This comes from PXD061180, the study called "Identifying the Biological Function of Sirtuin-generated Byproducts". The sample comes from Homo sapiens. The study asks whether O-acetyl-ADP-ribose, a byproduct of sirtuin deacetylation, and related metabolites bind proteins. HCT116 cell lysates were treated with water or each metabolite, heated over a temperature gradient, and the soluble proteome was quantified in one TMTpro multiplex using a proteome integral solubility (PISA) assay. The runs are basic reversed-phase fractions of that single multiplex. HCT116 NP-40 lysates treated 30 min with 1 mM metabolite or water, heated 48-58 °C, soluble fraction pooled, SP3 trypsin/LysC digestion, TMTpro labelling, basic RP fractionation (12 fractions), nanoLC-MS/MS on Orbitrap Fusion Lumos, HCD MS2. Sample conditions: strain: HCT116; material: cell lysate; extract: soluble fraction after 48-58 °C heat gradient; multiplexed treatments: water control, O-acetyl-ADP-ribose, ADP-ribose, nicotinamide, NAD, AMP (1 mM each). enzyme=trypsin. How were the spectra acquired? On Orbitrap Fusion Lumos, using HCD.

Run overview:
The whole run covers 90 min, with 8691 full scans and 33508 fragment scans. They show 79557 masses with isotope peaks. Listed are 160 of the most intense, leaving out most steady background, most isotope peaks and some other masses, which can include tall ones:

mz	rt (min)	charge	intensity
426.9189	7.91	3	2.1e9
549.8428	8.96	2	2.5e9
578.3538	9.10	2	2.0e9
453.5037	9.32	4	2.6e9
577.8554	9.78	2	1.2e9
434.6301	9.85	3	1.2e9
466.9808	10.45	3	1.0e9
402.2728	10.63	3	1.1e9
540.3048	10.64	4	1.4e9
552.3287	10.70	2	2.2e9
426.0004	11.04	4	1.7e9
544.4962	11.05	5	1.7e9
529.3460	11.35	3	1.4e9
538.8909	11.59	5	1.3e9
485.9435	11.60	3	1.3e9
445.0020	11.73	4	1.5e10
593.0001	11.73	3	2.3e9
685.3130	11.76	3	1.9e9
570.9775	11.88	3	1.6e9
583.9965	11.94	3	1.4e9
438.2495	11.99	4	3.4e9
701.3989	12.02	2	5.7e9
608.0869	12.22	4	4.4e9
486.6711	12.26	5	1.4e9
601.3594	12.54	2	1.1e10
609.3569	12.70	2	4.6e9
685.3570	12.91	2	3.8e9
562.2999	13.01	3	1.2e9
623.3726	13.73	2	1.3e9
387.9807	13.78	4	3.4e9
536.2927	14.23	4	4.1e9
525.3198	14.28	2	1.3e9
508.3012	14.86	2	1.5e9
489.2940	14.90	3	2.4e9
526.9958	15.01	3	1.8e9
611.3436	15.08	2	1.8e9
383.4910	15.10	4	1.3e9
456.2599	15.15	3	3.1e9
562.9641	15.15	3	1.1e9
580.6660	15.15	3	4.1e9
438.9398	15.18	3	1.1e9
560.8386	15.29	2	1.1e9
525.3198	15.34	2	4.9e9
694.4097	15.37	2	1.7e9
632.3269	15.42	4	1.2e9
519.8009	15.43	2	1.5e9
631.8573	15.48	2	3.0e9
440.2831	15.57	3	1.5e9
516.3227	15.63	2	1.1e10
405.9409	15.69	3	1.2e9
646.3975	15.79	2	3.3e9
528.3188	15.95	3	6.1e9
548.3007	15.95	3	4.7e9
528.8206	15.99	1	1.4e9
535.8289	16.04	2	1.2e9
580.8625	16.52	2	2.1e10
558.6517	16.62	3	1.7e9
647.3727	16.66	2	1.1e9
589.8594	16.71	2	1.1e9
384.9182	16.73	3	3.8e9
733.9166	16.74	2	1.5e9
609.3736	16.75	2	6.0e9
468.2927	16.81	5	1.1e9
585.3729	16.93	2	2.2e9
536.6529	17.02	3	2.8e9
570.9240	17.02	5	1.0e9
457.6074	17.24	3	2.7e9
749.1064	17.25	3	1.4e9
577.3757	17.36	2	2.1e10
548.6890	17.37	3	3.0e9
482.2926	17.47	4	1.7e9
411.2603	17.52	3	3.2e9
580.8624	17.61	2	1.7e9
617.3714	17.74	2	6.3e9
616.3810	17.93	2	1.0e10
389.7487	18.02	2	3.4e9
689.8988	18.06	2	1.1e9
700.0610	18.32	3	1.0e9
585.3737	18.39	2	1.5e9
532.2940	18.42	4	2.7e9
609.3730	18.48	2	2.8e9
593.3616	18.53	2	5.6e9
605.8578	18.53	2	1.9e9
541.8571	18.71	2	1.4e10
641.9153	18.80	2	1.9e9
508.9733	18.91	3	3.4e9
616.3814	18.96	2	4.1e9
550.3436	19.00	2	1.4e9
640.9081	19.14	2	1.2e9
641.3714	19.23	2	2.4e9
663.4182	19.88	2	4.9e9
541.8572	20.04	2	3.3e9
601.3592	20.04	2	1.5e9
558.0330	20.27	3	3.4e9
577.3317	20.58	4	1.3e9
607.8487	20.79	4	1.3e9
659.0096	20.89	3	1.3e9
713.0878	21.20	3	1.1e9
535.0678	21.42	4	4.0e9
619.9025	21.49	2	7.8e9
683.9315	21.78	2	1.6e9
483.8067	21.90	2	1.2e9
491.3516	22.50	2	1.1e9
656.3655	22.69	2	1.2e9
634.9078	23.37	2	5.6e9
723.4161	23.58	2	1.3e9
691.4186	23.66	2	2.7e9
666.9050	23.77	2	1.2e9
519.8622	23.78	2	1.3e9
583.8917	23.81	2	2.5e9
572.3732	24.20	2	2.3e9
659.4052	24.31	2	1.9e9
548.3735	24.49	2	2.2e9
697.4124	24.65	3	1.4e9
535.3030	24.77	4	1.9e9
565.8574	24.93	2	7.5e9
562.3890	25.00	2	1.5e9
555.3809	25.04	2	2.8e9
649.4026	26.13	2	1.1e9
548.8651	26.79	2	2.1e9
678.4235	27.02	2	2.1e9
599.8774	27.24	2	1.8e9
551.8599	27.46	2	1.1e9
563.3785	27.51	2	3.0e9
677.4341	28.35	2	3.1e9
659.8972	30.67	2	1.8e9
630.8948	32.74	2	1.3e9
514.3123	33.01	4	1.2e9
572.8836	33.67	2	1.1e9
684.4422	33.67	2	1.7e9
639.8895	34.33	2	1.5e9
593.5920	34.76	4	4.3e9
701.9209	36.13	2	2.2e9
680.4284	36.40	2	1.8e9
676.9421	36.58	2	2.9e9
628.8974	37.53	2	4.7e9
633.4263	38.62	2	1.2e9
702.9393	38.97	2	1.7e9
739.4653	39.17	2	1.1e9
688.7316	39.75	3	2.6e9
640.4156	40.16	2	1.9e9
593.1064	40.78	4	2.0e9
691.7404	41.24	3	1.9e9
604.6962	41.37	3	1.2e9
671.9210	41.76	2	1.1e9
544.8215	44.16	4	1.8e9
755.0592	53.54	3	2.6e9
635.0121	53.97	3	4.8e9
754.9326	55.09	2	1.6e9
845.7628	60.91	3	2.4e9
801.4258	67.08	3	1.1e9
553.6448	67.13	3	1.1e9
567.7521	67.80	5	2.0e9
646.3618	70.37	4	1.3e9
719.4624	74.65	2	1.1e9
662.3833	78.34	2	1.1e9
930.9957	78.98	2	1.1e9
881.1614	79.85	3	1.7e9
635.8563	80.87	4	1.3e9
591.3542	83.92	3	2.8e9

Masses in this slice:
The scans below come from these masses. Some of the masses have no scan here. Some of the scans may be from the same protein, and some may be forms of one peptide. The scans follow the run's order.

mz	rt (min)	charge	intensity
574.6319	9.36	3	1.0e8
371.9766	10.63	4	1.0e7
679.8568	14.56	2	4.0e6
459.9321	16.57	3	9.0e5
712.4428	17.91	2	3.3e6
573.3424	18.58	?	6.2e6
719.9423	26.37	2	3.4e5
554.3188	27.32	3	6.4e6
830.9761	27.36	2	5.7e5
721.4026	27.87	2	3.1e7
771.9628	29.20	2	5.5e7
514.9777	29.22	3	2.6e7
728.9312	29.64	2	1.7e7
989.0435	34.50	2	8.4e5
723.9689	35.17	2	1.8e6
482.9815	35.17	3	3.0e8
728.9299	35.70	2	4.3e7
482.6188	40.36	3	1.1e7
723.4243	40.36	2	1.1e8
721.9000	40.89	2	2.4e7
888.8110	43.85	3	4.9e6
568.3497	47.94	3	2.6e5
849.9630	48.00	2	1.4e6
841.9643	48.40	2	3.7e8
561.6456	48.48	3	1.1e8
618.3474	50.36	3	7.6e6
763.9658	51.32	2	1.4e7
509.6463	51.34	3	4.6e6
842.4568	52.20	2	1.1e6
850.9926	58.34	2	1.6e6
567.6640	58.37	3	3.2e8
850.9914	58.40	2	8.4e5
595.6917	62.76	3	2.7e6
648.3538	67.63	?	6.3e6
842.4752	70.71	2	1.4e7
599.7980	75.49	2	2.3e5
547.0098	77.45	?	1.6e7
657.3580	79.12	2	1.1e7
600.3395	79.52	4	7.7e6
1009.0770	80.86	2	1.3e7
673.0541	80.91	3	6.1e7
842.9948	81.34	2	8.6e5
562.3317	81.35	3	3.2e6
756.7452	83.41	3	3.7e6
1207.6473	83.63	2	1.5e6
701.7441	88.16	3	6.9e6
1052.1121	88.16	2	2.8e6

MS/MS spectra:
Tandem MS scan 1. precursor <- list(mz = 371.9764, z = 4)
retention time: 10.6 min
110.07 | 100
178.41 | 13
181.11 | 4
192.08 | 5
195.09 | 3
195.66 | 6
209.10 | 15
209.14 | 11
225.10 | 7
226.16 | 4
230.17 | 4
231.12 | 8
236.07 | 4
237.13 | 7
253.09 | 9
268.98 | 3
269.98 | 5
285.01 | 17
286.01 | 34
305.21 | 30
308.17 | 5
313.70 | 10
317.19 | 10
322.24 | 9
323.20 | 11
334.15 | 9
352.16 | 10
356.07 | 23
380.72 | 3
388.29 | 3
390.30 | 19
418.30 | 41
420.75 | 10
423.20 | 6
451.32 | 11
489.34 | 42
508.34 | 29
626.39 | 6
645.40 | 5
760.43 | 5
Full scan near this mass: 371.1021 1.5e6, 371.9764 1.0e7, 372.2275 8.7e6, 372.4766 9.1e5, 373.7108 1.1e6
Peptide: [TMTpro]-IAHVDHGK[TMTpro] (fairly high, 95%); else [TMTpro]-LAHVDHGK[TMTpro] (very low, 5%)
Protein: Elongation factor 2 (EEF2, P13639) (or a close relative)
Peak assignments, taking the likeliest candidate: 110.07: Imm-H, 489.34: b2, 418.30: b1, 305.21: whole tag, 508.34: y2, 390.30: a1, 209.10: int AH, 451.32: y1, 209.14: int HV-CO, 323.20: y3^2+, 352.16: int HVD, 420.75: b5^2+, 313.70: b3^2+, 253.09: int DH, 225.10: int DH-CO, 237.13: int HV, 626.39: b3, 423.20: int AHVD, 645.40: y3, 760.43: y4, 308.17: int AHV, 181.11: int AH-CO, 226.16: y1^2+, 380.72: y4^2+, 195.09: int HG

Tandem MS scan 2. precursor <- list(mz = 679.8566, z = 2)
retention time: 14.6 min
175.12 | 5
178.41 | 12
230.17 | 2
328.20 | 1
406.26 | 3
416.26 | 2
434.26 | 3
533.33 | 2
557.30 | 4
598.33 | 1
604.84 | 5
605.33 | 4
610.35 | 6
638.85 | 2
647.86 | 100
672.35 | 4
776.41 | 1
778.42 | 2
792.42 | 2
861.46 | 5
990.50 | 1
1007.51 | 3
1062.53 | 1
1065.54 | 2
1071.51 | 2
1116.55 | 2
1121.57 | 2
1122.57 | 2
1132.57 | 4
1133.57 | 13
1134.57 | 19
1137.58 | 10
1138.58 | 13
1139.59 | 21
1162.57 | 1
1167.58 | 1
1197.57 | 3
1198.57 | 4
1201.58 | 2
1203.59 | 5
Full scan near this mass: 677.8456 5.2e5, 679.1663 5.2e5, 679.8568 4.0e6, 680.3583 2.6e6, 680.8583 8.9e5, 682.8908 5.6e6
Peptide: [TMTpro]-EM[Oxidation]FQSAGIR (fairly high, 90%)
Protein: CCA tRNA nucleotidyltransferase 1, mitochondrial (TRNT1, Q96Q11)
Peak assignments: 647.86: precursor-CH4SO^2+, 175.12: y1, 861.46: y8-CH4SO, 434.26: b1, 1007.51: b7-CH4SO, 406.26: a1, 778.42: y7, 1071.51: b7, 792.42: b4-CH4SO, 416.26: y4, 328.20: y3-NH3

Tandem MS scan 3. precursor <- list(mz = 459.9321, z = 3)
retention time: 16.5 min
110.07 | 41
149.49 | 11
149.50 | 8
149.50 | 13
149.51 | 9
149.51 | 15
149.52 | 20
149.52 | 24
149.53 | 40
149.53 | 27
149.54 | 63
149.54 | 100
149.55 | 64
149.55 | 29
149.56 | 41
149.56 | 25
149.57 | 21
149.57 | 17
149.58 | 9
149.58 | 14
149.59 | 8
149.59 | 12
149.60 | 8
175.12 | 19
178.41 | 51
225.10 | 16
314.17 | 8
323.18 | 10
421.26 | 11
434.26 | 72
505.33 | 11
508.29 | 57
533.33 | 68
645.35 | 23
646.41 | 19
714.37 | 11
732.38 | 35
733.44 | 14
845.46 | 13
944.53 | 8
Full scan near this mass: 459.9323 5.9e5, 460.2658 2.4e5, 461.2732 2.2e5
Peptide: [TMTpro]-EVISHSFVR (high, 99%)
Protein: Sorting nexin-27 (SNX27, Q96L92)
Peak assignments: 434.26: b1, 533.33: b2, 508.29: y4, 110.07: Imm-H, 732.38: y6, 645.35: y5, 175.12: y1, 646.41: b3, 733.44: b4, 845.46: y7, 421.26: y3, 505.33: a2, 714.37: y6-H2O, 323.18: y5^2+, 944.53: y8, 314.17: y5-H2O^2+

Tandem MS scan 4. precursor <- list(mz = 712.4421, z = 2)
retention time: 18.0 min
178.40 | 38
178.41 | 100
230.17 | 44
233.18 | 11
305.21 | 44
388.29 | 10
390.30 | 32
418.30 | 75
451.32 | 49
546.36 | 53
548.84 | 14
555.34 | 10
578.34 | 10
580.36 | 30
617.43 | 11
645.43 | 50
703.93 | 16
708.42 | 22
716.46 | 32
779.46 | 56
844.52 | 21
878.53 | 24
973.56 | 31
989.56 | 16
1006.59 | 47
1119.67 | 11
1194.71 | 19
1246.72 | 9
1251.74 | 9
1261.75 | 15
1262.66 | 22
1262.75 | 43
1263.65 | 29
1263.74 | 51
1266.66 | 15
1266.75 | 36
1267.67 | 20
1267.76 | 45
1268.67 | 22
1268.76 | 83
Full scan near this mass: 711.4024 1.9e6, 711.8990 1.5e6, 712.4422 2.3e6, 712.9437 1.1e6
Peptide: [TMTpro]-IQVAQEK[TMTpro] (high, 99%)
Protein: Serine/threonine-protein kinase 10 (STK10, O94804)
Peak assignments: 418.30: b1, 779.46: y4, 546.36: b2, 645.43: b3, 451.32: y1, 1006.59: y6, 305.21: whole tag, 390.30: a1, 716.46: b4, 973.56: b6, 580.36: y2, 878.53: y5, 708.42: y3, 844.52: b5, 989.56: y6-NH3, 703.93: precursor-NH3^2+, 617.43: a3

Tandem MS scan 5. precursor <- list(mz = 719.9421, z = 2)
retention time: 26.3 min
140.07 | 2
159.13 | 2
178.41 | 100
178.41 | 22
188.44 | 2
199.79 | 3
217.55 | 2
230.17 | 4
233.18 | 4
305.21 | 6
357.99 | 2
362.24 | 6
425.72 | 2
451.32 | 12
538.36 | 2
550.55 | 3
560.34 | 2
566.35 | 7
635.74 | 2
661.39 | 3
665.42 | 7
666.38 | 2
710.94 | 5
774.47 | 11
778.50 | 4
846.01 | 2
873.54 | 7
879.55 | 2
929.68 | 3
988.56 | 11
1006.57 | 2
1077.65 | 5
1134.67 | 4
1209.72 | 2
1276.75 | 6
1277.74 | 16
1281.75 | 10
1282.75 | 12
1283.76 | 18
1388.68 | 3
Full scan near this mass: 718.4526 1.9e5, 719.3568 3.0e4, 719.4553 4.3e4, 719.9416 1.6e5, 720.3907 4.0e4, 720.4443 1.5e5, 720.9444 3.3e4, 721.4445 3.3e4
Peptide: [TMTpro]-GPTTLVDK[TMTpro] (high, 99%)
Protein: Nuclear pore complex protein Nup50 (NUP50, Q9UKX7)
Peak assignments: 451.32: y1, 988.56: b7, 774.47: b5, 665.42: y3, 566.35: y2, 873.54: b6, 305.21: whole tag, 362.24: b1, 1077.65: y7, 710.94: precursor-H2O^2+, 778.50: y4, 661.39: b4, 879.55: y5, 560.34: b3

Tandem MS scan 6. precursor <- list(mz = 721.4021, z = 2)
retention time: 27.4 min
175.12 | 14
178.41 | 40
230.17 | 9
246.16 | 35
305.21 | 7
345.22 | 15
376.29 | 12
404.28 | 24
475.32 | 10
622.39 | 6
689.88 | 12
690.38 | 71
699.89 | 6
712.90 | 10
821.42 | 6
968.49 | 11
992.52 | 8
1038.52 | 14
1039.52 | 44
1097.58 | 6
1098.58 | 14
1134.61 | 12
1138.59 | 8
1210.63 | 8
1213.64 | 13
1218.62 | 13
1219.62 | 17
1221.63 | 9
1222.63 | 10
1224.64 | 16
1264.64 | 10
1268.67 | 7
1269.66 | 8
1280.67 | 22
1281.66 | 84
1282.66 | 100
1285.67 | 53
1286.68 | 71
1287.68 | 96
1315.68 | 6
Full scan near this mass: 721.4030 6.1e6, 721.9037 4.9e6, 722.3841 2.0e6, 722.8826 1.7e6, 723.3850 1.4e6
Peptide: [TMTpro]-VAFTGSTEIGR (fairly high, 90%)
Protein: Aldehyde dehydrogenase, mitochondrial (ALDH2, P05091)
Peak assignments: 404.28: b1, 345.22: y3, 175.12: y1, 1038.52: y10, 376.29: a1, 475.32: b2, 305.21: whole tag, 622.39: b3, 1097.58: b8

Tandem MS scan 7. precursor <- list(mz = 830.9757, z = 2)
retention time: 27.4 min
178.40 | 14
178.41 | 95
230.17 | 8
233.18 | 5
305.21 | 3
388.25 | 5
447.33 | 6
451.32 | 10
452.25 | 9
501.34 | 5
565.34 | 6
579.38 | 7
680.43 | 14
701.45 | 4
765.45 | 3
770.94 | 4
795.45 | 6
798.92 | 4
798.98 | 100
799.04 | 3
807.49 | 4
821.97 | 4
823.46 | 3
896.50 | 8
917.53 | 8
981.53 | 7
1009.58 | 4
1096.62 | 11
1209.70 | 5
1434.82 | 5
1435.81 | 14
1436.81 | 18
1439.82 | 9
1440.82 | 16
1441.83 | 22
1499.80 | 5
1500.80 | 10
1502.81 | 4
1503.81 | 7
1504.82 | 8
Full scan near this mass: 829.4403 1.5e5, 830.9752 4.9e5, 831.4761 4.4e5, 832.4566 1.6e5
Peptide: [TMTpro]-M[Oxidation]ISLTDTQK[TMTpro] (high, 99%)
Protein: Vesicle transport protein GOT1B (GOLT1B, Q9Y3E0)
Peak assignments: 798.98: precursor-CH4SO^2+, 680.43: y3, 1096.62: y7, 451.32: y1, 452.25: b1, 896.50: y5, 917.53: b6-CH4SO, 981.53: b6, 579.38: y2, 795.45: y4, 565.34: b2, 1209.70: y8, 501.34: b2-CH4SO, 1009.58: y6, 821.97: precursor-H2O^2+, 701.45: b4-CH4SO, 765.45: b4, 305.21: whole tag

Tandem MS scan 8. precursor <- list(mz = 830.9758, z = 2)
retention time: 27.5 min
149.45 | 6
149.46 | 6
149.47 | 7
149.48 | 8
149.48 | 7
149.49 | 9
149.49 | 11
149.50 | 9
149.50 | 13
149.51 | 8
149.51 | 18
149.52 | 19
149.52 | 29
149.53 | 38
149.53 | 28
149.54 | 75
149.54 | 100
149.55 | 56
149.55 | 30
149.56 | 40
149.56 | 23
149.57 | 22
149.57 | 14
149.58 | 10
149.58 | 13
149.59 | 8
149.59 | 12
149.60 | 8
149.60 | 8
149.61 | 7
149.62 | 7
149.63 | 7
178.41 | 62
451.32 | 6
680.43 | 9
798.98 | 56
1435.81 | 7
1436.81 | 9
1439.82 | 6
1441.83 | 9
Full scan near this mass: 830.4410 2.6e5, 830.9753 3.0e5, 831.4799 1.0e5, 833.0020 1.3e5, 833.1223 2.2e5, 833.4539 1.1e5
Peptide: [TMTpro]-M[Oxidation]ISLTDTQK[TMTpro] (fairly high, 90%)
Protein: Vesicle transport protein GOT1B (GOLT1B, Q9Y3E0)
Peak assignments: 798.98: precursor-CH4SO^2+, 680.43: y3, 451.32: y1

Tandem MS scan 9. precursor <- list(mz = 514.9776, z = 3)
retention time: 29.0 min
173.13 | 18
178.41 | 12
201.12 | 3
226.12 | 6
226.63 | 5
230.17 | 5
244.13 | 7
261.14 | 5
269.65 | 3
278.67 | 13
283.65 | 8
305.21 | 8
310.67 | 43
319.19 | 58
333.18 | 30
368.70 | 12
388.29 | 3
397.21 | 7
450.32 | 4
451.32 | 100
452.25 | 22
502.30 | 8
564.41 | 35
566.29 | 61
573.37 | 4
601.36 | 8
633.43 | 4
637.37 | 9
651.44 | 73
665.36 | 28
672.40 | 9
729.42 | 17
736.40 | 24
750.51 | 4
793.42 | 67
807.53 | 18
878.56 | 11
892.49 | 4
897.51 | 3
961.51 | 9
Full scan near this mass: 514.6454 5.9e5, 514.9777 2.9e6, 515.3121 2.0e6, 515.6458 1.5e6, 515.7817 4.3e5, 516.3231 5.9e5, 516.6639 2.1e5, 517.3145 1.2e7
Peptide: [TMTpro]-M[Oxidation]NVAGVSLK[TMTpro] (high, 99%)
Protein: L-lactate dehydrogenase A chain (LDHA, P00338)
Peak assignments: 451.32: y1, 651.44: y3, 793.42: b5, 566.29: b2, 564.41: y2, 665.36: b3, 736.40: b4, 452.25: b1, 173.13: int SL-CO, 807.53: y5, 729.42: b5-CH4SO, 878.56: y6, 672.40: b4-CH4SO, 961.51: b7-H2O, 637.37: a3, 305.21: whole tag, 502.30: b2-CH4SO, 601.36: b3-CH4SO, 244.13: int GVS, 226.12: int GVS-H2O, 892.49: b6, 633.43: y3-H2O, 750.51: y4, 201.12: int SL

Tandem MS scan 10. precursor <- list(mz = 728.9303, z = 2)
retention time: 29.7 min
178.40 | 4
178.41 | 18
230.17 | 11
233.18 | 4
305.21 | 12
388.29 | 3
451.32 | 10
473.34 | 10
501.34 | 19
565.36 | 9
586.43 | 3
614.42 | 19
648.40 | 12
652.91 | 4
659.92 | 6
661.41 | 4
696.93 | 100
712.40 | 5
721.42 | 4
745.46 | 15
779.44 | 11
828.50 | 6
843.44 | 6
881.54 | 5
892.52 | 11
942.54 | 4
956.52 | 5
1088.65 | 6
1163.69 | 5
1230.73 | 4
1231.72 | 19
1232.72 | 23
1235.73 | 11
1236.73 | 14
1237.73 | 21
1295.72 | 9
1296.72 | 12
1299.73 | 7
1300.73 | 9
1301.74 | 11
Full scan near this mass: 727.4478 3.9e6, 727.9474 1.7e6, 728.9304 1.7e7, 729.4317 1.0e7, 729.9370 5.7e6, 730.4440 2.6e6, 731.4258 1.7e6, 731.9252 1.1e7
Peptide: [TMTpro]-PVLMM[Oxidation]NK[TMTpro] (high, 99%)
Protein: Elongation factor 2 (EEF2, P13639)
Peak assignments: 696.93: precursor-CH4SO^2+, 614.42: b3, 501.34: b2, 745.46: b4, 648.40: y3-CH4SO, 305.21: whole tag, 779.44: y4-CH4SO, 892.52: y5-CH4SO, 473.34: a2, 451.32: y1, 565.36: y2, 843.44: y4, 828.50: b5-CH4SO, 712.40: y3, 956.52: y5, 942.54: b6-CH4SO, 586.43: a3

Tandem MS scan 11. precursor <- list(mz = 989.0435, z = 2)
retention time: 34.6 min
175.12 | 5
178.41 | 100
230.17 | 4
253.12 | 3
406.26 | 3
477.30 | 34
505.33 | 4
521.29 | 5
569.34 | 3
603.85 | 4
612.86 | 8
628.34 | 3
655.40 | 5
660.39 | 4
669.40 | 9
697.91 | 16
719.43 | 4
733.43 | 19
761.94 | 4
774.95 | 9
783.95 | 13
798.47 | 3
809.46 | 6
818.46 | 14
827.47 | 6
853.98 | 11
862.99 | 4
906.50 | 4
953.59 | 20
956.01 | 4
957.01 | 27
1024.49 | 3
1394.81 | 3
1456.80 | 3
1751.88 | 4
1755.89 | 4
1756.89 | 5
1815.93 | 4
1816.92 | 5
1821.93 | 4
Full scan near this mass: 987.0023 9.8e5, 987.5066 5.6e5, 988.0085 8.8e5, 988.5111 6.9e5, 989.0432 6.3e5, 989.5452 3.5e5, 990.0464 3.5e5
Peptide: [TMTpro]-K[TMTpro]TDPSSLGATSASF (high, 98%)
Protein: Nuclear pore complex protein Nup50 (NUP50, Q9UKX7)
Peak assignments: 953.59: b3, 733.43: b9^2+, 697.91: b8^2+, 818.46: b11-H2O^2+, 783.95: b10^2+, 853.98: b12-H2O^2+, 669.40: b7^2+, 774.95: b10-H2O^2+, 827.47: b11^2+, 660.39: b7-H2O^2+, 906.50: b13^2+, 862.99: b12^2+, 1394.81: b8, 1024.49: y11, 253.12: y2

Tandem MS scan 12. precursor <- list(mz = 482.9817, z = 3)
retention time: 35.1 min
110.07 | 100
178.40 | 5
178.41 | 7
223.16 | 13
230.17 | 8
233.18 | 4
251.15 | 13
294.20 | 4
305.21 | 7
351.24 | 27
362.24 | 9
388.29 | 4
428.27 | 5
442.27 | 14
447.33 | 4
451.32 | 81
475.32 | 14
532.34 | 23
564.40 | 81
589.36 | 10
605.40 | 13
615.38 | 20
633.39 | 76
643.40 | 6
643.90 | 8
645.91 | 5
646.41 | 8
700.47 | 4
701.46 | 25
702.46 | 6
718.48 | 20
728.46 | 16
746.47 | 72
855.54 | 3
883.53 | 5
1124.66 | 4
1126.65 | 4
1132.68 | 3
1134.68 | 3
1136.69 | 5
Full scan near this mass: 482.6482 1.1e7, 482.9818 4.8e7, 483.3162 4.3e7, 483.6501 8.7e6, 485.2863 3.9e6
Peptide: [TMTpro]-GIGTLHLK[TMTpro] (high, 99%)
Protein: Nuclear pore complex protein Nup50 (NUP50, Q9UKX7)
Peak assignments: 110.07: Imm-H, 564.40: y2, 451.32: y1, 633.39: b4, 746.47: b5, 351.24: y3^2+, 701.46: y3, 532.34: b3, 615.38: b4-H2O, 718.48: a5, 728.46: b5-H2O, 475.32: b2, 442.27: b6^2+, 251.15: int LH, 223.16: int LH-CO, 605.40: a4, 362.24: b1, 305.21: whole tag, 883.53: b6, 447.33: a2, 855.54: a6

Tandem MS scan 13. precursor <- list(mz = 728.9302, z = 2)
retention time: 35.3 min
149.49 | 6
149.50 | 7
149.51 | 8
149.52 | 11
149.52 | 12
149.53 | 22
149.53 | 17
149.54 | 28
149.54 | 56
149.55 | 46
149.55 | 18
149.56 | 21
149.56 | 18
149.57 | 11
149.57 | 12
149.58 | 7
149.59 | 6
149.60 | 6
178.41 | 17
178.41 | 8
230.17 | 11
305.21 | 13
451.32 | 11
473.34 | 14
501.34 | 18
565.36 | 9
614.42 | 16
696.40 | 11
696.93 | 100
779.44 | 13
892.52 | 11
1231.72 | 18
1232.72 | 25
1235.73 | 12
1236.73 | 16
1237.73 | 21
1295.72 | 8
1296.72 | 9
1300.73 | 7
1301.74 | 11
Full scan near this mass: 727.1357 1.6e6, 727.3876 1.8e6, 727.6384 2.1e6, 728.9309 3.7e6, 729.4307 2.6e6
The same precursor as scan 10, but 6 min later. A modification may sit on another residue here, which would move the fragments between the two sites. The peaks in common include scan 10's b2, b3, y1 and y2.
Peptide: [TMTpro]-PVLM[Oxidation]MNK[TMTpro] (medium, 75%)
Protein: Elongation factor 2 (EEF2, P13639), if the peptide is right
Peak assignments: 696.93: precursor-CH4SO^2+, 501.34: b2, 614.42: b3, 473.34: a2, 305.21: whole tag, 779.44: y4-CH4SO, 892.52: y5-CH4SO, 451.32: y1, 696.40: y3, 565.36: y2

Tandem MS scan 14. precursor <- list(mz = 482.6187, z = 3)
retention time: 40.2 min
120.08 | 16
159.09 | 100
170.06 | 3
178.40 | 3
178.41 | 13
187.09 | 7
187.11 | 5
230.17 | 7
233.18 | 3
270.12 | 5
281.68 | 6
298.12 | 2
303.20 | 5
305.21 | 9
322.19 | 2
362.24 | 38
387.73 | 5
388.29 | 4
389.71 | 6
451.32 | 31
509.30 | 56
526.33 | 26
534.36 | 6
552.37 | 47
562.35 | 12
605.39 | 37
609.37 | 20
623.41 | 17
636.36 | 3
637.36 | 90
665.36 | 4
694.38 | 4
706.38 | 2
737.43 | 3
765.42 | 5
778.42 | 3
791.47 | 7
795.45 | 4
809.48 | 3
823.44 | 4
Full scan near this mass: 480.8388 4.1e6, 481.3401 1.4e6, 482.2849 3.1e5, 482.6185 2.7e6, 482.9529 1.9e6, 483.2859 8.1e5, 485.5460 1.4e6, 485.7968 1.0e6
Peptide: [TMTpro]-GFQWATK[TMTpro] (high, 99%)
Protein: Elongation factor 2 (EEF2, P13639)
Peak assignments: 159.09: Imm-W, 637.36: b3, 509.30: b2, 552.37: y2, 362.24: b1, 605.39: y3-H2O, 451.32: y1, 609.37: a3, 623.41: y3, 120.08: Imm-F, 305.21: whole tag, 791.47: y4-H2O, 534.36: y2-H2O, 303.20: y3-H2O^2+, 795.45: a4, 823.44: b4, 809.48: y4

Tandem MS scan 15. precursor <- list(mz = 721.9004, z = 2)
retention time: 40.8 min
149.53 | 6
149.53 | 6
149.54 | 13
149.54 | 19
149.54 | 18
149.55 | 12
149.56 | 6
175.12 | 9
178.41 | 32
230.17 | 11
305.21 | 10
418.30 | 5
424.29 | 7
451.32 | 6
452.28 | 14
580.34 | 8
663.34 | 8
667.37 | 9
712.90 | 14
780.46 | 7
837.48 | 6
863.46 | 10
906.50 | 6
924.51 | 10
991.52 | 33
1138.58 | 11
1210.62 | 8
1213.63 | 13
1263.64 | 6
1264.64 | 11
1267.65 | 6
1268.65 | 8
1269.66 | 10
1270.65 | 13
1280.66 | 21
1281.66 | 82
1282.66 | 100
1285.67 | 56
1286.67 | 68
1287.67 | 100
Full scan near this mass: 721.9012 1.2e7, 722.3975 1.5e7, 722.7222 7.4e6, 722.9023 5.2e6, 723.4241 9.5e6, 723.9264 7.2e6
Peptide: [TMTpro]-FGASLGSLSSGR (high, 99%)
Protein: Peroxisomal acyl-coenzyme A oxidase 3 (ACOX3, O15254)
Peak assignments: 991.52: y11, 712.90: precursor-H2O^2+, 452.28: b1, 863.46: y9, 924.51: b7, 305.21: whole tag, 667.37: b4, 175.12: y1, 663.34: y7, 580.34: b3, 780.46: b5, 424.29: a1, 837.48: b6, 906.50: b7-H2O

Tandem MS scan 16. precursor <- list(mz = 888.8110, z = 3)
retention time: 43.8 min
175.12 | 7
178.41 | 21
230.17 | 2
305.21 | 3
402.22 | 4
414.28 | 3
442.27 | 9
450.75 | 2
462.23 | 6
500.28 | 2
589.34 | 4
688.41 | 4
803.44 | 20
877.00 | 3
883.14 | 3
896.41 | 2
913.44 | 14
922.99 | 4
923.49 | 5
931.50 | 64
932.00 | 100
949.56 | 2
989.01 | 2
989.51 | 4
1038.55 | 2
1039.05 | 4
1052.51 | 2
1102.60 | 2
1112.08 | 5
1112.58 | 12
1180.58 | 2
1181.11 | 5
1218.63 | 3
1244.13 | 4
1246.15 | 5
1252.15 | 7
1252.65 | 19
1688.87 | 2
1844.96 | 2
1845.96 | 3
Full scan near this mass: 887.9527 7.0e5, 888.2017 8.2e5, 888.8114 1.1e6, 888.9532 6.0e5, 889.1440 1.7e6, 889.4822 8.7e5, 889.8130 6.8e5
Peptide: [TMTpro]-HFVDPVLNQLQRPPQETGER (fairly high, 90%)
Protein: Probable JmjC domain-containing histone demethylation protein 2C (JMJD1C, Q15652)
Peak assignments: 932.00: y16^2+ isotope, 931.50: y16^2+, 803.44: b4, 913.44: y8, 1112.58: y19^2+ isotope, 442.27: b1, 175.12: y1, 462.23: y4, 923.49: y16-NH3^2+ isotope, 1112.08: y19^2+, 989.51: y17^2+ isotope, 922.99: y16-NH3^2+, 1039.05: y18^2+ isotope, 589.34: b2, 402.22: b4^2+, 688.41: b3, 414.28: a1, 883.14: precursor-NH3^3+, 1845.96: y16-NH3 isotope, 305.21: whole tag, 450.75: b5^2+, 1038.55: y18^2+, 500.28: b6^2+, 1180.58: y10-NH3, 896.41: y8-NH3, 1844.96: y16-NH3, 989.01: y17^2+, 1052.51: y9-NH3

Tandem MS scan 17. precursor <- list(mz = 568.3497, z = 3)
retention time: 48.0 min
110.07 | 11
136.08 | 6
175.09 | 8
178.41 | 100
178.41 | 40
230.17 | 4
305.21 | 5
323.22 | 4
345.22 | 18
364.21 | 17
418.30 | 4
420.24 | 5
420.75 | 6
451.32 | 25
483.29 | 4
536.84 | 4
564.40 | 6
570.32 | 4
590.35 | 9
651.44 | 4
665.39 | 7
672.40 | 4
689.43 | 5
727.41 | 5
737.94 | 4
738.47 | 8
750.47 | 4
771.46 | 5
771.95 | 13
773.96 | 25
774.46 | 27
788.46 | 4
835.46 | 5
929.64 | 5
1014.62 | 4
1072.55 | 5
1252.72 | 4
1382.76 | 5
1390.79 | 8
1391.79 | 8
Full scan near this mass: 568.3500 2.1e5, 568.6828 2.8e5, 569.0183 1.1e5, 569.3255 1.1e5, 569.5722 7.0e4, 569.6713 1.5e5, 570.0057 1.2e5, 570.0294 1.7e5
Peptide: [TMTpro]-LRDYISSLK[TMTpro] (high, 99%)
Protein: Ras-specific guanine nucleotide-releasing factor RalGPS2 (RALGPS2, Q86X27)
Peak assignments: 451.32: y1, 345.22: b3^2+, 738.47: y4, 564.40: y2, 136.08: Imm-Y, 305.21: whole tag, 835.46: b4-NH3, 689.43: b3, 1014.62: y6, 570.32: b7^2+, 483.29: b5^2+, 651.44: y3, 418.30: b1, 672.40: b3-NH3, 1252.72: b8

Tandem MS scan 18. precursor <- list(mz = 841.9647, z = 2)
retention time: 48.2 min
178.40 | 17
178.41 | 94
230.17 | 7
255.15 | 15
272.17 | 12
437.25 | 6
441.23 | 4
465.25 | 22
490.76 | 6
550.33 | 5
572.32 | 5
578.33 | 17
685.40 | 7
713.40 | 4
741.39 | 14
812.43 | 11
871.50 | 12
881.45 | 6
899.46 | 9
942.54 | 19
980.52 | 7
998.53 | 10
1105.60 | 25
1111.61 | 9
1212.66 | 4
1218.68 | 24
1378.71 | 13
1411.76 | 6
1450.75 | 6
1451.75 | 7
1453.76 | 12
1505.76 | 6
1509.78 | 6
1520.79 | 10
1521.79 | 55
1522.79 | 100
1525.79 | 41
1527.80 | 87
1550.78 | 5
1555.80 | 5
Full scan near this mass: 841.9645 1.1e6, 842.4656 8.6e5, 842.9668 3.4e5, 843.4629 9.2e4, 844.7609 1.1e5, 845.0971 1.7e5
Peptide: [TMTpro]-C[Carbamidomethyl]LYASVLTAQPR (high, 99%)
Protein: Elongation factor 2 (EEF2, P13639)
Peak assignments: 1105.60: y10, 1218.68: y11, 465.25: b1, 942.54: y9, 578.33: b2, 255.15: y2-NH3, 741.39: b3, 272.17: y2, 871.50: y8, 812.43: b4, 998.53: b6, 899.46: b5, 1111.61: b7, 685.40: y6, 980.52: b6-H2O, 881.45: b5-H2O, 1411.76: b10, 437.25: a1, 550.33: a2, 572.32: y5, 713.40: a3, 1212.66: b8

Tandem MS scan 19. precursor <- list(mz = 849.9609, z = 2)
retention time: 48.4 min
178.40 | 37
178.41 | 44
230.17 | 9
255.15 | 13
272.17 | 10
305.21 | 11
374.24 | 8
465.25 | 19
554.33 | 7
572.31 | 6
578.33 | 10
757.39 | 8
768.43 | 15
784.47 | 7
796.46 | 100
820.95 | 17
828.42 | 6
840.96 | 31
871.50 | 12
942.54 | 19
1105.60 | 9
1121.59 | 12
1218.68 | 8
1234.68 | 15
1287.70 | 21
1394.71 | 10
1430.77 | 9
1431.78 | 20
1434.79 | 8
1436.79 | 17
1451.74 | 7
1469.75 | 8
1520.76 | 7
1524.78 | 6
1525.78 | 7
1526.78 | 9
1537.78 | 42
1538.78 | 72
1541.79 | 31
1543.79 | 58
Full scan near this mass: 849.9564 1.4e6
Peptide: not identified

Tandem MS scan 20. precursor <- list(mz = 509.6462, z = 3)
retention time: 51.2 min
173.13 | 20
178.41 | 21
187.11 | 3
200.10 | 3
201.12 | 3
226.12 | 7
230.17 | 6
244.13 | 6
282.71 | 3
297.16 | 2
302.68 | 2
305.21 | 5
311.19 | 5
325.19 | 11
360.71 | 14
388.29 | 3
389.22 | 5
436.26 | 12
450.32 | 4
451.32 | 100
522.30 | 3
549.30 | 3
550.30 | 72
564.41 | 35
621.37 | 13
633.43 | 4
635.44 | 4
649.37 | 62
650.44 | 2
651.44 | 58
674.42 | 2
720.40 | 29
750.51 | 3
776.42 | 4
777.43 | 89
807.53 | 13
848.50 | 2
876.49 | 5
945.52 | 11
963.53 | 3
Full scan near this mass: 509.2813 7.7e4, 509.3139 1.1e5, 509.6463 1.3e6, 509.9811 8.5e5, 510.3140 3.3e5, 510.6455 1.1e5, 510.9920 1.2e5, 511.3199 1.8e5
Compared with scan 9, this peptide measures about 15.99 Da lighter. Shared peaks include scan 9's y1, y2, y3, y4 and y5. Shifted by that mass: scan 9's b1 to 436.26, b2 to 550.30, b3 to 649.37, b4 to 720.40, b5 to 777.43.
Peptide: [TMTpro]-MNVAGVSLK[TMTpro] (high, 99%)
Protein: L-lactate dehydrogenase A chain (LDHA, P00338)
Peak assignments: 451.32: y1, 777.43: b5, 550.30: b2, 649.37: b3, 651.44: y3, 564.41: y2, 720.40: b4, 173.13: int SL-CO, 807.53: y5, 621.37: a3, 436.26: b1, 945.52: b7-H2O, 226.12: int GVS-H2O, 244.13: int GVS, 305.21: whole tag, 876.49: b6, 633.43: y3-H2O, 187.11: int VS, 282.71: y2^2+, 201.12: int SL, 750.51: y4, 522.30: a2, 963.53: b7, 848.50: a6

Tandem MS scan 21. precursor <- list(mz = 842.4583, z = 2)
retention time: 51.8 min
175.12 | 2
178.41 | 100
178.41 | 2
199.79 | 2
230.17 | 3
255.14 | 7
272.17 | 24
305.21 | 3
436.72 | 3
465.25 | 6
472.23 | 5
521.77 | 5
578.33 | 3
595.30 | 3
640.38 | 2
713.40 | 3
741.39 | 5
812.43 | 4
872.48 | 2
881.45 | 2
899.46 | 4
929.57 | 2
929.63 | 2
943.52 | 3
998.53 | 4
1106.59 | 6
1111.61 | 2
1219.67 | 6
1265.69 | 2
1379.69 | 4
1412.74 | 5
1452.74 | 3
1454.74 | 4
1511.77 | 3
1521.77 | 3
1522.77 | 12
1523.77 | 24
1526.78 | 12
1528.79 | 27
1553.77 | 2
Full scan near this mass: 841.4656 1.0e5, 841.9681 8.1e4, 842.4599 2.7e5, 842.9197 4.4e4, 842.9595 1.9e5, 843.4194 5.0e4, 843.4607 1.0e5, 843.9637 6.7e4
Compared with scan 18, this peptide measures about 0.99 Da heavier. The peaks in common include scan 18's b1, b2, b3, b4, b5, b6, b7 and y2. Shifted by that mass: that scan's b10 to 1412.74, y8 to 872.48, y9 to 943.52, y10 to 1106.59, y11 to 1219.67.
Peptide: [TMTpro]-C[Carbamidomethyl]LYASVLTAQ[Deamidated]PR (high, 99%)
Protein: Elongation factor 2 (EEF2, P13639)
Peak assignments: 272.17: y2, 255.14: y2-NH3, 465.25: b1, 1106.59: y10, 1219.67: y11, 1412.74: b10, 741.39: b3, 899.46: b5, 998.53: b6, 812.43: b4, 943.52: y9, 578.33: b2, 713.40: a3, 305.21: whole tag, 175.12: y1, 881.45: b5-H2O, 872.48: y8, 1111.61: b7, 1265.69: b9-H2O

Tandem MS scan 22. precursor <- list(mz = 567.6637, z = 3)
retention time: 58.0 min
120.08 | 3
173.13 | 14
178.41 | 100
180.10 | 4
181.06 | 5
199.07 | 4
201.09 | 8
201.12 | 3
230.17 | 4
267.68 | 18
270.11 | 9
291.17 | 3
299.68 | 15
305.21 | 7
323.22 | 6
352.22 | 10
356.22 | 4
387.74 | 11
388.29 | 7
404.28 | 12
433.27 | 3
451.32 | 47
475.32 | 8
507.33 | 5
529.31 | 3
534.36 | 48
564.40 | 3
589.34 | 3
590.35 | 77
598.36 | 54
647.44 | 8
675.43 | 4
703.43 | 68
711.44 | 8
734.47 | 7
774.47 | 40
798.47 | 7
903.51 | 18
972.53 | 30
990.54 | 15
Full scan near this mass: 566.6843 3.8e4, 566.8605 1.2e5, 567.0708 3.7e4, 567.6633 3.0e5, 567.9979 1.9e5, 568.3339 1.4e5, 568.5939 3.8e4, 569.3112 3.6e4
Peptide: [TMTpro]-VADLAESIM[Oxidation]K[TMTpro] (high, 99%)
Protein: L-lactate dehydrogenase A chain (LDHA, P00338)
Peak assignments: 590.35: b3, 703.43: b4, 598.36: y2, 534.36: y2-CH4SO, 451.32: y1, 774.47: b5, 972.53: b7-H2O, 267.68: y2-CH4SO^2+, 903.51: b6, 990.54: b7, 299.68: y2^2+, 173.13: int SI-CO, 404.28: b1, 475.32: b2, 647.44: y3-CH4SO, 201.09: int AE, 711.44: y3, 305.21: whole tag, 734.47: y4-CH4SO, 798.47: y4, 356.22: y3^2+, 675.43: a4, 201.12: int SI, 291.17: y2-NH3^2+

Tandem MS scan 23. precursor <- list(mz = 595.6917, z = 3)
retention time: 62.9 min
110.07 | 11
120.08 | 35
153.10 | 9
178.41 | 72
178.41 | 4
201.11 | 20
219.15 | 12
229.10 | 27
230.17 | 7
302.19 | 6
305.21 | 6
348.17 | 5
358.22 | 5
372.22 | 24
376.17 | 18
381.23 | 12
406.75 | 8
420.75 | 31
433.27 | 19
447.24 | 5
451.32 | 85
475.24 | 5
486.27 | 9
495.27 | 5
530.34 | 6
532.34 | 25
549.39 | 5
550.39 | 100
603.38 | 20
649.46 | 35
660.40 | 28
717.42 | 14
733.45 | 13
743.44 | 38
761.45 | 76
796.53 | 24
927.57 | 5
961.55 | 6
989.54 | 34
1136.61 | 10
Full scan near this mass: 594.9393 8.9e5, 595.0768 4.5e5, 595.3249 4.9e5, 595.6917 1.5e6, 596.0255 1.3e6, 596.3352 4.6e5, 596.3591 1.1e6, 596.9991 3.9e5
Peptide: [TMTpro]-QVAGTPMFVVK[TMTpro] (high, 99%)
Protein: Elongation factor 2 (EEF2, P13639)
Peak assignments: 550.39: y2, 451.32: y1, 761.45: b5, 743.44: b5-H2O, 120.08: Imm-F, 649.46: y3, 989.54: b7, 660.40: b4, 229.10: int PM, 532.34: b2, 796.53: y4, 603.38: b3, 201.11: int PM-CO, 433.27: b1, 376.17: int PMF, 733.45: a5, 1136.61: b8, 305.21: whole tag, 961.55: a7, 475.24: int PMFV, 927.57: y5

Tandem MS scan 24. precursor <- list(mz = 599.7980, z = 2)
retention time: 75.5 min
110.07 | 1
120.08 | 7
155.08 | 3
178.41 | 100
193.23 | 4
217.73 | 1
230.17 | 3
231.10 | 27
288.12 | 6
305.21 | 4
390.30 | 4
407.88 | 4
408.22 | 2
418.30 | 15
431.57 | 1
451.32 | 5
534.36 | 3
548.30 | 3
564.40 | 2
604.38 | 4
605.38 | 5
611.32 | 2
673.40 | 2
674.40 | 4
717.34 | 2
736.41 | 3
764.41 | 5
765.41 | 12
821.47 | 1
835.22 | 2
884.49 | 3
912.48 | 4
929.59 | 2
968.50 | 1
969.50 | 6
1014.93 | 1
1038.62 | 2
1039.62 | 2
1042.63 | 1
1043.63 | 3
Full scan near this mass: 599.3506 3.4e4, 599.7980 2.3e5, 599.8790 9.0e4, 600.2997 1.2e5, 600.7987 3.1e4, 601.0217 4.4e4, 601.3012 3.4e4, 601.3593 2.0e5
Peptide: [TMTpro]-IWC[Carbamidomethyl]FGPD (fairly high, 95%)
Protein: Elongation factor 2 (EEF2, P13639)
Peak assignments: 231.10: y2, 418.30: b1, 120.08: Imm-F, 288.12: y3, 764.41: b3, 390.30: a1, 305.21: whole tag, 604.38: b2, 736.41: a3, 968.50: b5

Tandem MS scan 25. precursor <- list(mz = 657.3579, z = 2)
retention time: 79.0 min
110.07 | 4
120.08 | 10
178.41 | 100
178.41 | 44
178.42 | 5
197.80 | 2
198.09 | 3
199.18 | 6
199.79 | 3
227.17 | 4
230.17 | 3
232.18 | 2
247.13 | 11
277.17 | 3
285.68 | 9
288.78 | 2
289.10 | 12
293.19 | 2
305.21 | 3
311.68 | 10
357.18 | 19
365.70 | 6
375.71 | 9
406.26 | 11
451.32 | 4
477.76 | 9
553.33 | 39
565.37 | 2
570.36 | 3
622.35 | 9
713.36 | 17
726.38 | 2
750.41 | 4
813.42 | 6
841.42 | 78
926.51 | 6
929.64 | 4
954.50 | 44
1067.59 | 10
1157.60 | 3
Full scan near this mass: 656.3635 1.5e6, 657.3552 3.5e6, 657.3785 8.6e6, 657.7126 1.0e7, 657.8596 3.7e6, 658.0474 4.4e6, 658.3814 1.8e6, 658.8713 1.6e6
Peptide: [TMTpro]-TFC[Carbamidomethyl]QLILD (high, 99%)
Protein: Elongation factor 2 (EEF2, P13639)
Peak assignments: 841.42: b4, 954.50: b5, 553.33: b2, 713.36: b3, 289.10: int C[Carbamidomethyl]Q, 247.13: y2, 406.26: b1, 120.08: Imm-F, 1067.59: b6, 926.51: a5, 199.18: int LI-CO, 813.42: a4, 227.17: int LI, 305.21: whole tag

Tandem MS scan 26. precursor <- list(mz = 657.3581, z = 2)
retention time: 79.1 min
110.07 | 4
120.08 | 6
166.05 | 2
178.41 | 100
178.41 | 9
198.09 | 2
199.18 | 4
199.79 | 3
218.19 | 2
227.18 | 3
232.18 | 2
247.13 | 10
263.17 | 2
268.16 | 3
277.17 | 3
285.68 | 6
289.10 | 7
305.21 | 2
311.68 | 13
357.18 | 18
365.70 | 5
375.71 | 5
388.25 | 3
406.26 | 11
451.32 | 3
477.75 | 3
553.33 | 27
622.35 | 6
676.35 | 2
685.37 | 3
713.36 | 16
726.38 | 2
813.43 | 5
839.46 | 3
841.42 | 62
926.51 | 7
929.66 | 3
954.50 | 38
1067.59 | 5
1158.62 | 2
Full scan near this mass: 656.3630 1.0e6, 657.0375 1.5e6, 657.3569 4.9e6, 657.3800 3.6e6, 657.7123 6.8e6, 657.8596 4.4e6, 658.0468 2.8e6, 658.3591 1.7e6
The same precursor as scan 25 and at about the same time. Shared peaks include that scan's b1, b2, b3, b4, b5, b6 and y2.
Peptide: [TMTpro]-TFC[Carbamidomethyl]QLILD (high, 99%)
Protein: Elongation factor 2 (EEF2, P13639)
Peak assignments: 841.42: b4, 954.50: b5, 553.33: b2, 713.36: b3, 406.26: b1, 247.13: y2, 926.51: a5, 289.10: int C[Carbamidomethyl]Q, 120.08: Imm-F, 1067.59: b6, 813.43: a4, 199.18: int LI-CO, 227.18: int LI, 685.37: a3, 305.21: whole tag

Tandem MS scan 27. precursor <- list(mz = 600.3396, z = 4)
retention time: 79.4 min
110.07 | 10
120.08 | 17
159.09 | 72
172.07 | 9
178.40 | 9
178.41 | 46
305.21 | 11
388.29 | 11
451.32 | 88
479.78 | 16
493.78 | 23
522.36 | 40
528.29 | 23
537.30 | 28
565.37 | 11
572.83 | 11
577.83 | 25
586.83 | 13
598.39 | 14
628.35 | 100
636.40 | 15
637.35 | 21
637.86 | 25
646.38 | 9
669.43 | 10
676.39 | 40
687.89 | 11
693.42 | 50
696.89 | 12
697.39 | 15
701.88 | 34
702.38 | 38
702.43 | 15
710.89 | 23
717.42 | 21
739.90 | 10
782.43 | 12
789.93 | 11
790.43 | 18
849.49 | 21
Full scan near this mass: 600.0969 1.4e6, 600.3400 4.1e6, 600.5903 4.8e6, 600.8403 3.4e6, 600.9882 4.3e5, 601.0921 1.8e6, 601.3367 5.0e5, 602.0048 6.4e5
Peptide: [TMTpro]-FLHFHSVTFWVGNAK[TMTpro] (high, 99%)
Protein: 4-hydroxyphenylpyruvate dioxygenase (HPD, P32754)
Peak assignments: 628.35: b8-H2O^2+, 451.32: y1, 159.09: Imm-W, 693.42: y4, 676.39: y4-NH3, 522.36: y2, 702.38: b9-H2O^2+ isotope, 701.88: b9-H2O^2+, 537.30: b6^2+, 577.83: b7-H2O^2+, 637.86: b8^2+ isotope, 710.89: b9^2+, 493.78: b5^2+, 528.29: b6-H2O^2+, 849.49: b4, 637.35: b8^2+, 120.08: Imm-F, 702.43: b3, 636.40: y3, 586.83: b7^2+, 565.37: b2, 305.21: whole tag, 110.07: Imm-H, 172.07: int GN

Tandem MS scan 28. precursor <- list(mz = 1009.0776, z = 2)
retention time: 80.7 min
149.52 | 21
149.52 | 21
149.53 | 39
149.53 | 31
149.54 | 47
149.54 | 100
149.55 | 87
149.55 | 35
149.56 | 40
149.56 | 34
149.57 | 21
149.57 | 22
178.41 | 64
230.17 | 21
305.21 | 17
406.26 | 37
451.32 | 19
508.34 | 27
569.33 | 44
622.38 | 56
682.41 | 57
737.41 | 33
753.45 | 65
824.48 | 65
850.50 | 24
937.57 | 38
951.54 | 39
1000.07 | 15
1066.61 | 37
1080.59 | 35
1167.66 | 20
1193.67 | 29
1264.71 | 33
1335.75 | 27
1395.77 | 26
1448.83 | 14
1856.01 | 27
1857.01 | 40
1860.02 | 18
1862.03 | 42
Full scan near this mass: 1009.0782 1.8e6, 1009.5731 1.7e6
Peptide: [TMTpro]-TYLAALETLDNGK[TMTpro] (high, 99%)
Protein: Aldehyde dehydrogenase, mitochondrial (ALDH2, P05091)
Peak assignments: 824.48: b5, 753.45: b4, 682.41: b3, 622.38: y3, 569.33: b2, 951.54: y6, 937.57: b6, 1066.61: b7, 406.26: b1, 1080.59: y7, 737.41: y4, 1264.71: y9, 1193.67: y8, 508.34: y2, 1335.75: y10, 1395.77: b10, 850.50: y5, 1167.66: b8, 451.32: y1, 305.21: whole tag, 1000.07: precursor-H2O^2+, 1448.83: y11

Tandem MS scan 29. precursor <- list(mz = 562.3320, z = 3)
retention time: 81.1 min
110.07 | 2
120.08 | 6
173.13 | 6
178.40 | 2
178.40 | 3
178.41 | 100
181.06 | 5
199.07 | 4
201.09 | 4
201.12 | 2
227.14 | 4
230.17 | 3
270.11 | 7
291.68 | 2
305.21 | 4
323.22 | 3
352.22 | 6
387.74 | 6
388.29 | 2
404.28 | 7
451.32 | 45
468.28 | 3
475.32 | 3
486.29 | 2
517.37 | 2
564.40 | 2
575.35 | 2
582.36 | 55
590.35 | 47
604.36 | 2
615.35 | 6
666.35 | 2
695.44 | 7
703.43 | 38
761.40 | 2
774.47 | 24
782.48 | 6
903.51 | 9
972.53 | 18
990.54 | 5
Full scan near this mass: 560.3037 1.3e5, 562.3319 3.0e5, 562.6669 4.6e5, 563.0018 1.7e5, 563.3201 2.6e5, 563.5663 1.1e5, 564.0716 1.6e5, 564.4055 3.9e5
Against scan 22, the neutral mass is about 16.00 Da lighter. Shared peaks include scan 22's b1, b2, b3, b4, b5, b6, b7 and y1. Shifted by that mass, divided by the ion's charge: that scan's y2 to 582.36, y2^2+ to 291.68, y3 to 695.44, y4 to 782.48.
Peptide: [TMTpro]-VADLAESIMK[TMTpro] (high, 99%)
Protein: L-lactate dehydrogenase A chain (LDHA, P00338)
Peak assignments: 582.36: y2, 590.35: b3, 451.32: y1, 703.43: b4, 774.47: b5, 972.53: b7-H2O, 903.51: b6, 404.28: b1, 695.44: y3, 173.13: int SI-CO, 782.48: y4, 990.54: b7, 201.09: int AE, 305.21: whole tag, 475.32: b2, 291.68: y2^2+, 201.12: int SI

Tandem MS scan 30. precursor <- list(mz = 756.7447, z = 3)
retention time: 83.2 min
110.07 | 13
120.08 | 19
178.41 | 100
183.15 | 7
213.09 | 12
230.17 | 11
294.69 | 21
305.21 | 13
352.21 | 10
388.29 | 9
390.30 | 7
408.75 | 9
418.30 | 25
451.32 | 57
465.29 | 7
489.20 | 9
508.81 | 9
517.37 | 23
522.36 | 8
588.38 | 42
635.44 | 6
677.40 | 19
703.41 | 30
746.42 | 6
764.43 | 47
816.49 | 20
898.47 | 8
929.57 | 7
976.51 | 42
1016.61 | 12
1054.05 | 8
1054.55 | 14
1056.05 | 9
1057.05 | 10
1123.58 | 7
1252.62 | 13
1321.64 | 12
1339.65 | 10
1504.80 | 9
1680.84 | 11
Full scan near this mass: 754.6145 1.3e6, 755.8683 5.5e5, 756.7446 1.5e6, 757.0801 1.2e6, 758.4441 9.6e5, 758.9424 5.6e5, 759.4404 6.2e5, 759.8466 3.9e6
Peptide: [TMTpro]-LVC[Carbamidomethyl]SPDFESLLDHK[TMTpro] (high, 99%)
Protein: DNA-directed RNA polymerase III subunit RPC4 (POLR3D, P05423)
Peak assignments: 451.32: y1, 764.43: b4, 588.38: y2, 976.51: b6, 703.41: y3, 418.30: b1, 517.37: b2, 294.69: y2^2+, 816.49: y4, 677.40: b3, 120.08: Imm-F, 110.07: Imm-H, 1252.62: b8, 305.21: whole tag, 213.09: int PD, 1321.64: b9-H2O, 1016.61: y6, 1680.84: b12, 352.21: y3^2+, 1339.65: b9, 408.75: y4^2+, 489.20: int PDFE, 1504.80: y10, 508.81: y6^2+, 465.29: y5^2+, 390.30: a1, 1123.58: b7, 929.57: y5, 746.42: b4-H2O

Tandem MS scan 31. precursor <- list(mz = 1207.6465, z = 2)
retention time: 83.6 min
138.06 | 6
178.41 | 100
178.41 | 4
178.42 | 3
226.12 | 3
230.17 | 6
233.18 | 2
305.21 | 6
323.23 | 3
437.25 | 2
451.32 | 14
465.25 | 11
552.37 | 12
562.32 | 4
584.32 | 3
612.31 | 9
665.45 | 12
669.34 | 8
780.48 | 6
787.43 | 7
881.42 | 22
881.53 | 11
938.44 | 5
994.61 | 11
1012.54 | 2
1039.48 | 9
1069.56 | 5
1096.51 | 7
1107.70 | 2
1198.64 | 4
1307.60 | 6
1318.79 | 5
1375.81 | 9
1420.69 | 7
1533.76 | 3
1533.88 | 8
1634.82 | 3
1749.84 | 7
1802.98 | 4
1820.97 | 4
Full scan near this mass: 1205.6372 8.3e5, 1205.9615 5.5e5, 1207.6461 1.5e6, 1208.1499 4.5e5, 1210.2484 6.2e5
Peptide: [TMTpro]-C[Carbamidomethyl]FGPDGTGPNILTDITK[TMTpro] (high, 99%)
Protein: Elongation factor 2 (EEF2, P13639)
Peak assignments: 881.42: b5, 451.32: y1, 552.37: y2, 665.45: y3, 465.25: b1, 881.53: y5, 994.61: y6, 612.31: b2, 1375.81: y10, 1039.48: b7, 1533.88: y12, 669.34: b3, 1096.51: b8, 1749.84: b14, 1420.69: b11, 780.48: y4, 1307.60: b10, 305.21: whole tag, 938.44: b6, 1318.79: y9, 1802.98: y15, 1198.64: precursor-H2O^2+, 1533.76: b12, 584.32: a2, 1634.82: b13, 1107.70: y7, 437.25: a1

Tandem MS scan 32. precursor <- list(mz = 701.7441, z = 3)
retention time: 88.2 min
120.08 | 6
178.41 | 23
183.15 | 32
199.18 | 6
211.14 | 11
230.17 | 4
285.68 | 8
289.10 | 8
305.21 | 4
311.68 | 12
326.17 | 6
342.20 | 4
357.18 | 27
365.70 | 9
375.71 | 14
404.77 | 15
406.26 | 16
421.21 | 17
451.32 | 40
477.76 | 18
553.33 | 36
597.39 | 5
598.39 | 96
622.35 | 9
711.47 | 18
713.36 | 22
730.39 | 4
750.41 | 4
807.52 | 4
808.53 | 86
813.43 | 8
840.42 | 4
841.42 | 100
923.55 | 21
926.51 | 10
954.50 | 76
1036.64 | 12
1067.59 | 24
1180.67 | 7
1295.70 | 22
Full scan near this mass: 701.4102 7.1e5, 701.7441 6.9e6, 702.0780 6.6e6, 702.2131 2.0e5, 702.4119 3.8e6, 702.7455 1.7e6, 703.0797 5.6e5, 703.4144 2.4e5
Relative to scan 26, the neutral mass is about 789.51 Da heavier. Recurring here: scan 26's b1, b2, b3, b4, b5 and b6. Moved by the same mass: that scan's y2 to 1036.64 (y6 here).
Peptide: [TMTpro]-TFC[Carbamidomethyl]QLILDPIFK[TMTpro] (high, 99%)
Protein: Elongation factor 2 (EEF2, P13639)
Peak assignments: 841.42: b4, 598.39: y2, 808.53: y4, 954.50: b5, 451.32: y1, 553.33: b2, 183.15: int PI-CO, 1067.59: b6, 1295.70: b8, 713.36: b3, 923.55: y5, 711.47: y3, 406.26: b1, 404.77: y4^2+, 1036.64: y6, 211.14: int PI, 926.51: a5, 289.10: int C[Carbamidomethyl]Q, 813.43: a4, 1180.67: b7, 326.17: int LDP, 120.08: Imm-F, 305.21: whole tag, 342.20: int ILD

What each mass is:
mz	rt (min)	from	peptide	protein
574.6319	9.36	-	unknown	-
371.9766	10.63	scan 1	[TMTpro]-IAHVDHGK[TMTpro]	EEF2 (or a close relative)
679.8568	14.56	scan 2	[TMTpro]-EM[Oxidation]FQSAGIR	TRNT1
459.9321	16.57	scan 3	[TMTpro]-EVISHSFVR	SNX27
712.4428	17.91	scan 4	[TMTpro]-IQVAQEK[TMTpro]	STK10
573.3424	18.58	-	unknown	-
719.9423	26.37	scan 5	[TMTpro]-GPTTLVDK[TMTpro]	NUP50
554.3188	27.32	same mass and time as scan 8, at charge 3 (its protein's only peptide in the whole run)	[TMTpro]-M[Oxidation]ISLTDTQK[TMTpro]	GOLT1B (rests on one peptide)
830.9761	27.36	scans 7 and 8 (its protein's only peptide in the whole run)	[TMTpro]-M[Oxidation]ISLTDTQK[TMTpro]	GOLT1B (rests on one peptide)
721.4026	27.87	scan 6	[TMTpro]-VAFTGSTEIGR	ALDH2
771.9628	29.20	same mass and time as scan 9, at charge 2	[TMTpro]-M[Oxidation]NVAGVSLK[TMTpro]	LDHA
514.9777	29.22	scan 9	[TMTpro]-M[Oxidation]NVAGVSLK[TMTpro]	LDHA
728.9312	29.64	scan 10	[TMTpro]-PVLMM[Oxidation]NK[TMTpro]	EEF2
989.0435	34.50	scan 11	[TMTpro]-K[TMTpro]TDPSSLGATSASF	NUP50
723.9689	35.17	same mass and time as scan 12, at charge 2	[TMTpro]-GIGTLHLK[TMTpro]	NUP50
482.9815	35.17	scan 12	[TMTpro]-GIGTLHLK[TMTpro]	NUP50
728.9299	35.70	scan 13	[TMTpro]-PVLM[Oxidation]MNK[TMTpro] (uncertain)	EEF2, if the peptide is right
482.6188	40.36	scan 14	[TMTpro]-GFQWATK[TMTpro]	EEF2
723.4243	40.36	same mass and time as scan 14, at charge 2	[TMTpro]-GFQWATK[TMTpro]	EEF2
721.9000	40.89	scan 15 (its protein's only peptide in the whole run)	[TMTpro]-FGASLGSLSSGR	ACOX3 (rests on one peptide)
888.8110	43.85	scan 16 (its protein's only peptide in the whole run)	[TMTpro]-HFVDPVLNQLQRPPQETGER	JMJD1C (rests on one peptide)
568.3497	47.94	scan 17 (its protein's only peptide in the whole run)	[TMTpro]-LRDYISSLK[TMTpro]	RALGPS2 (rests on one peptide)
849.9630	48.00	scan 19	unknown	-
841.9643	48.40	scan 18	[TMTpro]-C[Carbamidomethyl]LYASVLTAQPR	EEF2
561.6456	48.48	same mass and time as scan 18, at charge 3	[TMTpro]-C[Carbamidomethyl]LYASVLTAQPR	EEF2
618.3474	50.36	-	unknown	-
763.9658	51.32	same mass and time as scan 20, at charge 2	[TMTpro]-MNVAGVSLK[TMTpro]	LDHA
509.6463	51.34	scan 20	[TMTpro]-MNVAGVSLK[TMTpro]	LDHA
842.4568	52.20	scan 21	[TMTpro]-C[Carbamidomethyl]LYASVLTAQ[Deamidated]PR	EEF2
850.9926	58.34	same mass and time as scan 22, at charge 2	[TMTpro]-VADLAESIM[Oxidation]K[TMTpro]	LDHA
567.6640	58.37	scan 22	[TMTpro]-VADLAESIM[Oxidation]K[TMTpro]	LDHA
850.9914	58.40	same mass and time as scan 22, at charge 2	[TMTpro]-VADLAESIM[Oxidation]K[TMTpro]	LDHA
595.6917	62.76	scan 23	[TMTpro]-QVAGTPMFVVK[TMTpro]	EEF2
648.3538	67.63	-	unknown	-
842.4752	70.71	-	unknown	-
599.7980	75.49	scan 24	[TMTpro]-IWC[Carbamidomethyl]FGPD	EEF2
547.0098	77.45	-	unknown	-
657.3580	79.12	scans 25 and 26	[TMTpro]-TFC[Carbamidomethyl]QLILD	EEF2
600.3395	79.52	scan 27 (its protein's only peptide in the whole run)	[TMTpro]-FLHFHSVTFWVGNAK[TMTpro]	HPD (rests on one peptide)
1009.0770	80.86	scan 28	[TMTpro]-TYLAALETLDNGK[TMTpro]	ALDH2
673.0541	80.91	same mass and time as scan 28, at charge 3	[TMTpro]-TYLAALETLDNGK[TMTpro]	ALDH2
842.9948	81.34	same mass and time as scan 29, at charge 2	[TMTpro]-VADLAESIMK[TMTpro]	LDHA
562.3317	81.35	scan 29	[TMTpro]-VADLAESIMK[TMTpro]	LDHA
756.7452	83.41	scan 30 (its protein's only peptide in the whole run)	[TMTpro]-LVC[Carbamidomethyl]SPDFESLLDHK[TMTpro]	POLR3D (rests on one peptide)
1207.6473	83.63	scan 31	[TMTpro]-C[Carbamidomethyl]FGPDGTGPNILTDITK[TMTpro]	EEF2
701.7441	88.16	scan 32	[TMTpro]-TFC[Carbamidomethyl]QLILDPIFK[TMTpro]	EEF2
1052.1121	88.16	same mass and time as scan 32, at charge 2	[TMTpro]-TFC[Carbamidomethyl]QLILDPIFK[TMTpro]	EEF2

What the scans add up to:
- Scans 1, 10, 14, 18, 21, 23, 24, 25, 26, 31 and 32: 9 peptides of Elongation factor 2 (EEF2, P13639). These scans cover residues 25-32, 153-159, 288-299, 649-667, 682-688, 728-739 and 775-785 of its 858 residues. 1 of the peptides could also come from a close relative. Scan 13 may belong here too.
- Scans 5, 11 and 12: 3 peptides of Nuclear pore complex protein Nup50 (NUP50, Q9UKX7). These scans cover residues 120-127, 258-271 and 377-384 of its 468 residues.
- Scans 6 and 28: 2 peptides of Aldehyde dehydrogenase, mitochondrial (ALDH2, P05091). These scans cover residues 117-129 and 258-268 of its 517 residues.
- Scans 9, 20, 22 and 29: 2 peptides of L-lactate dehydrogenase A chain (LDHA, P00338). These scans cover residues 204-212 and 256-265 of its 332 residues.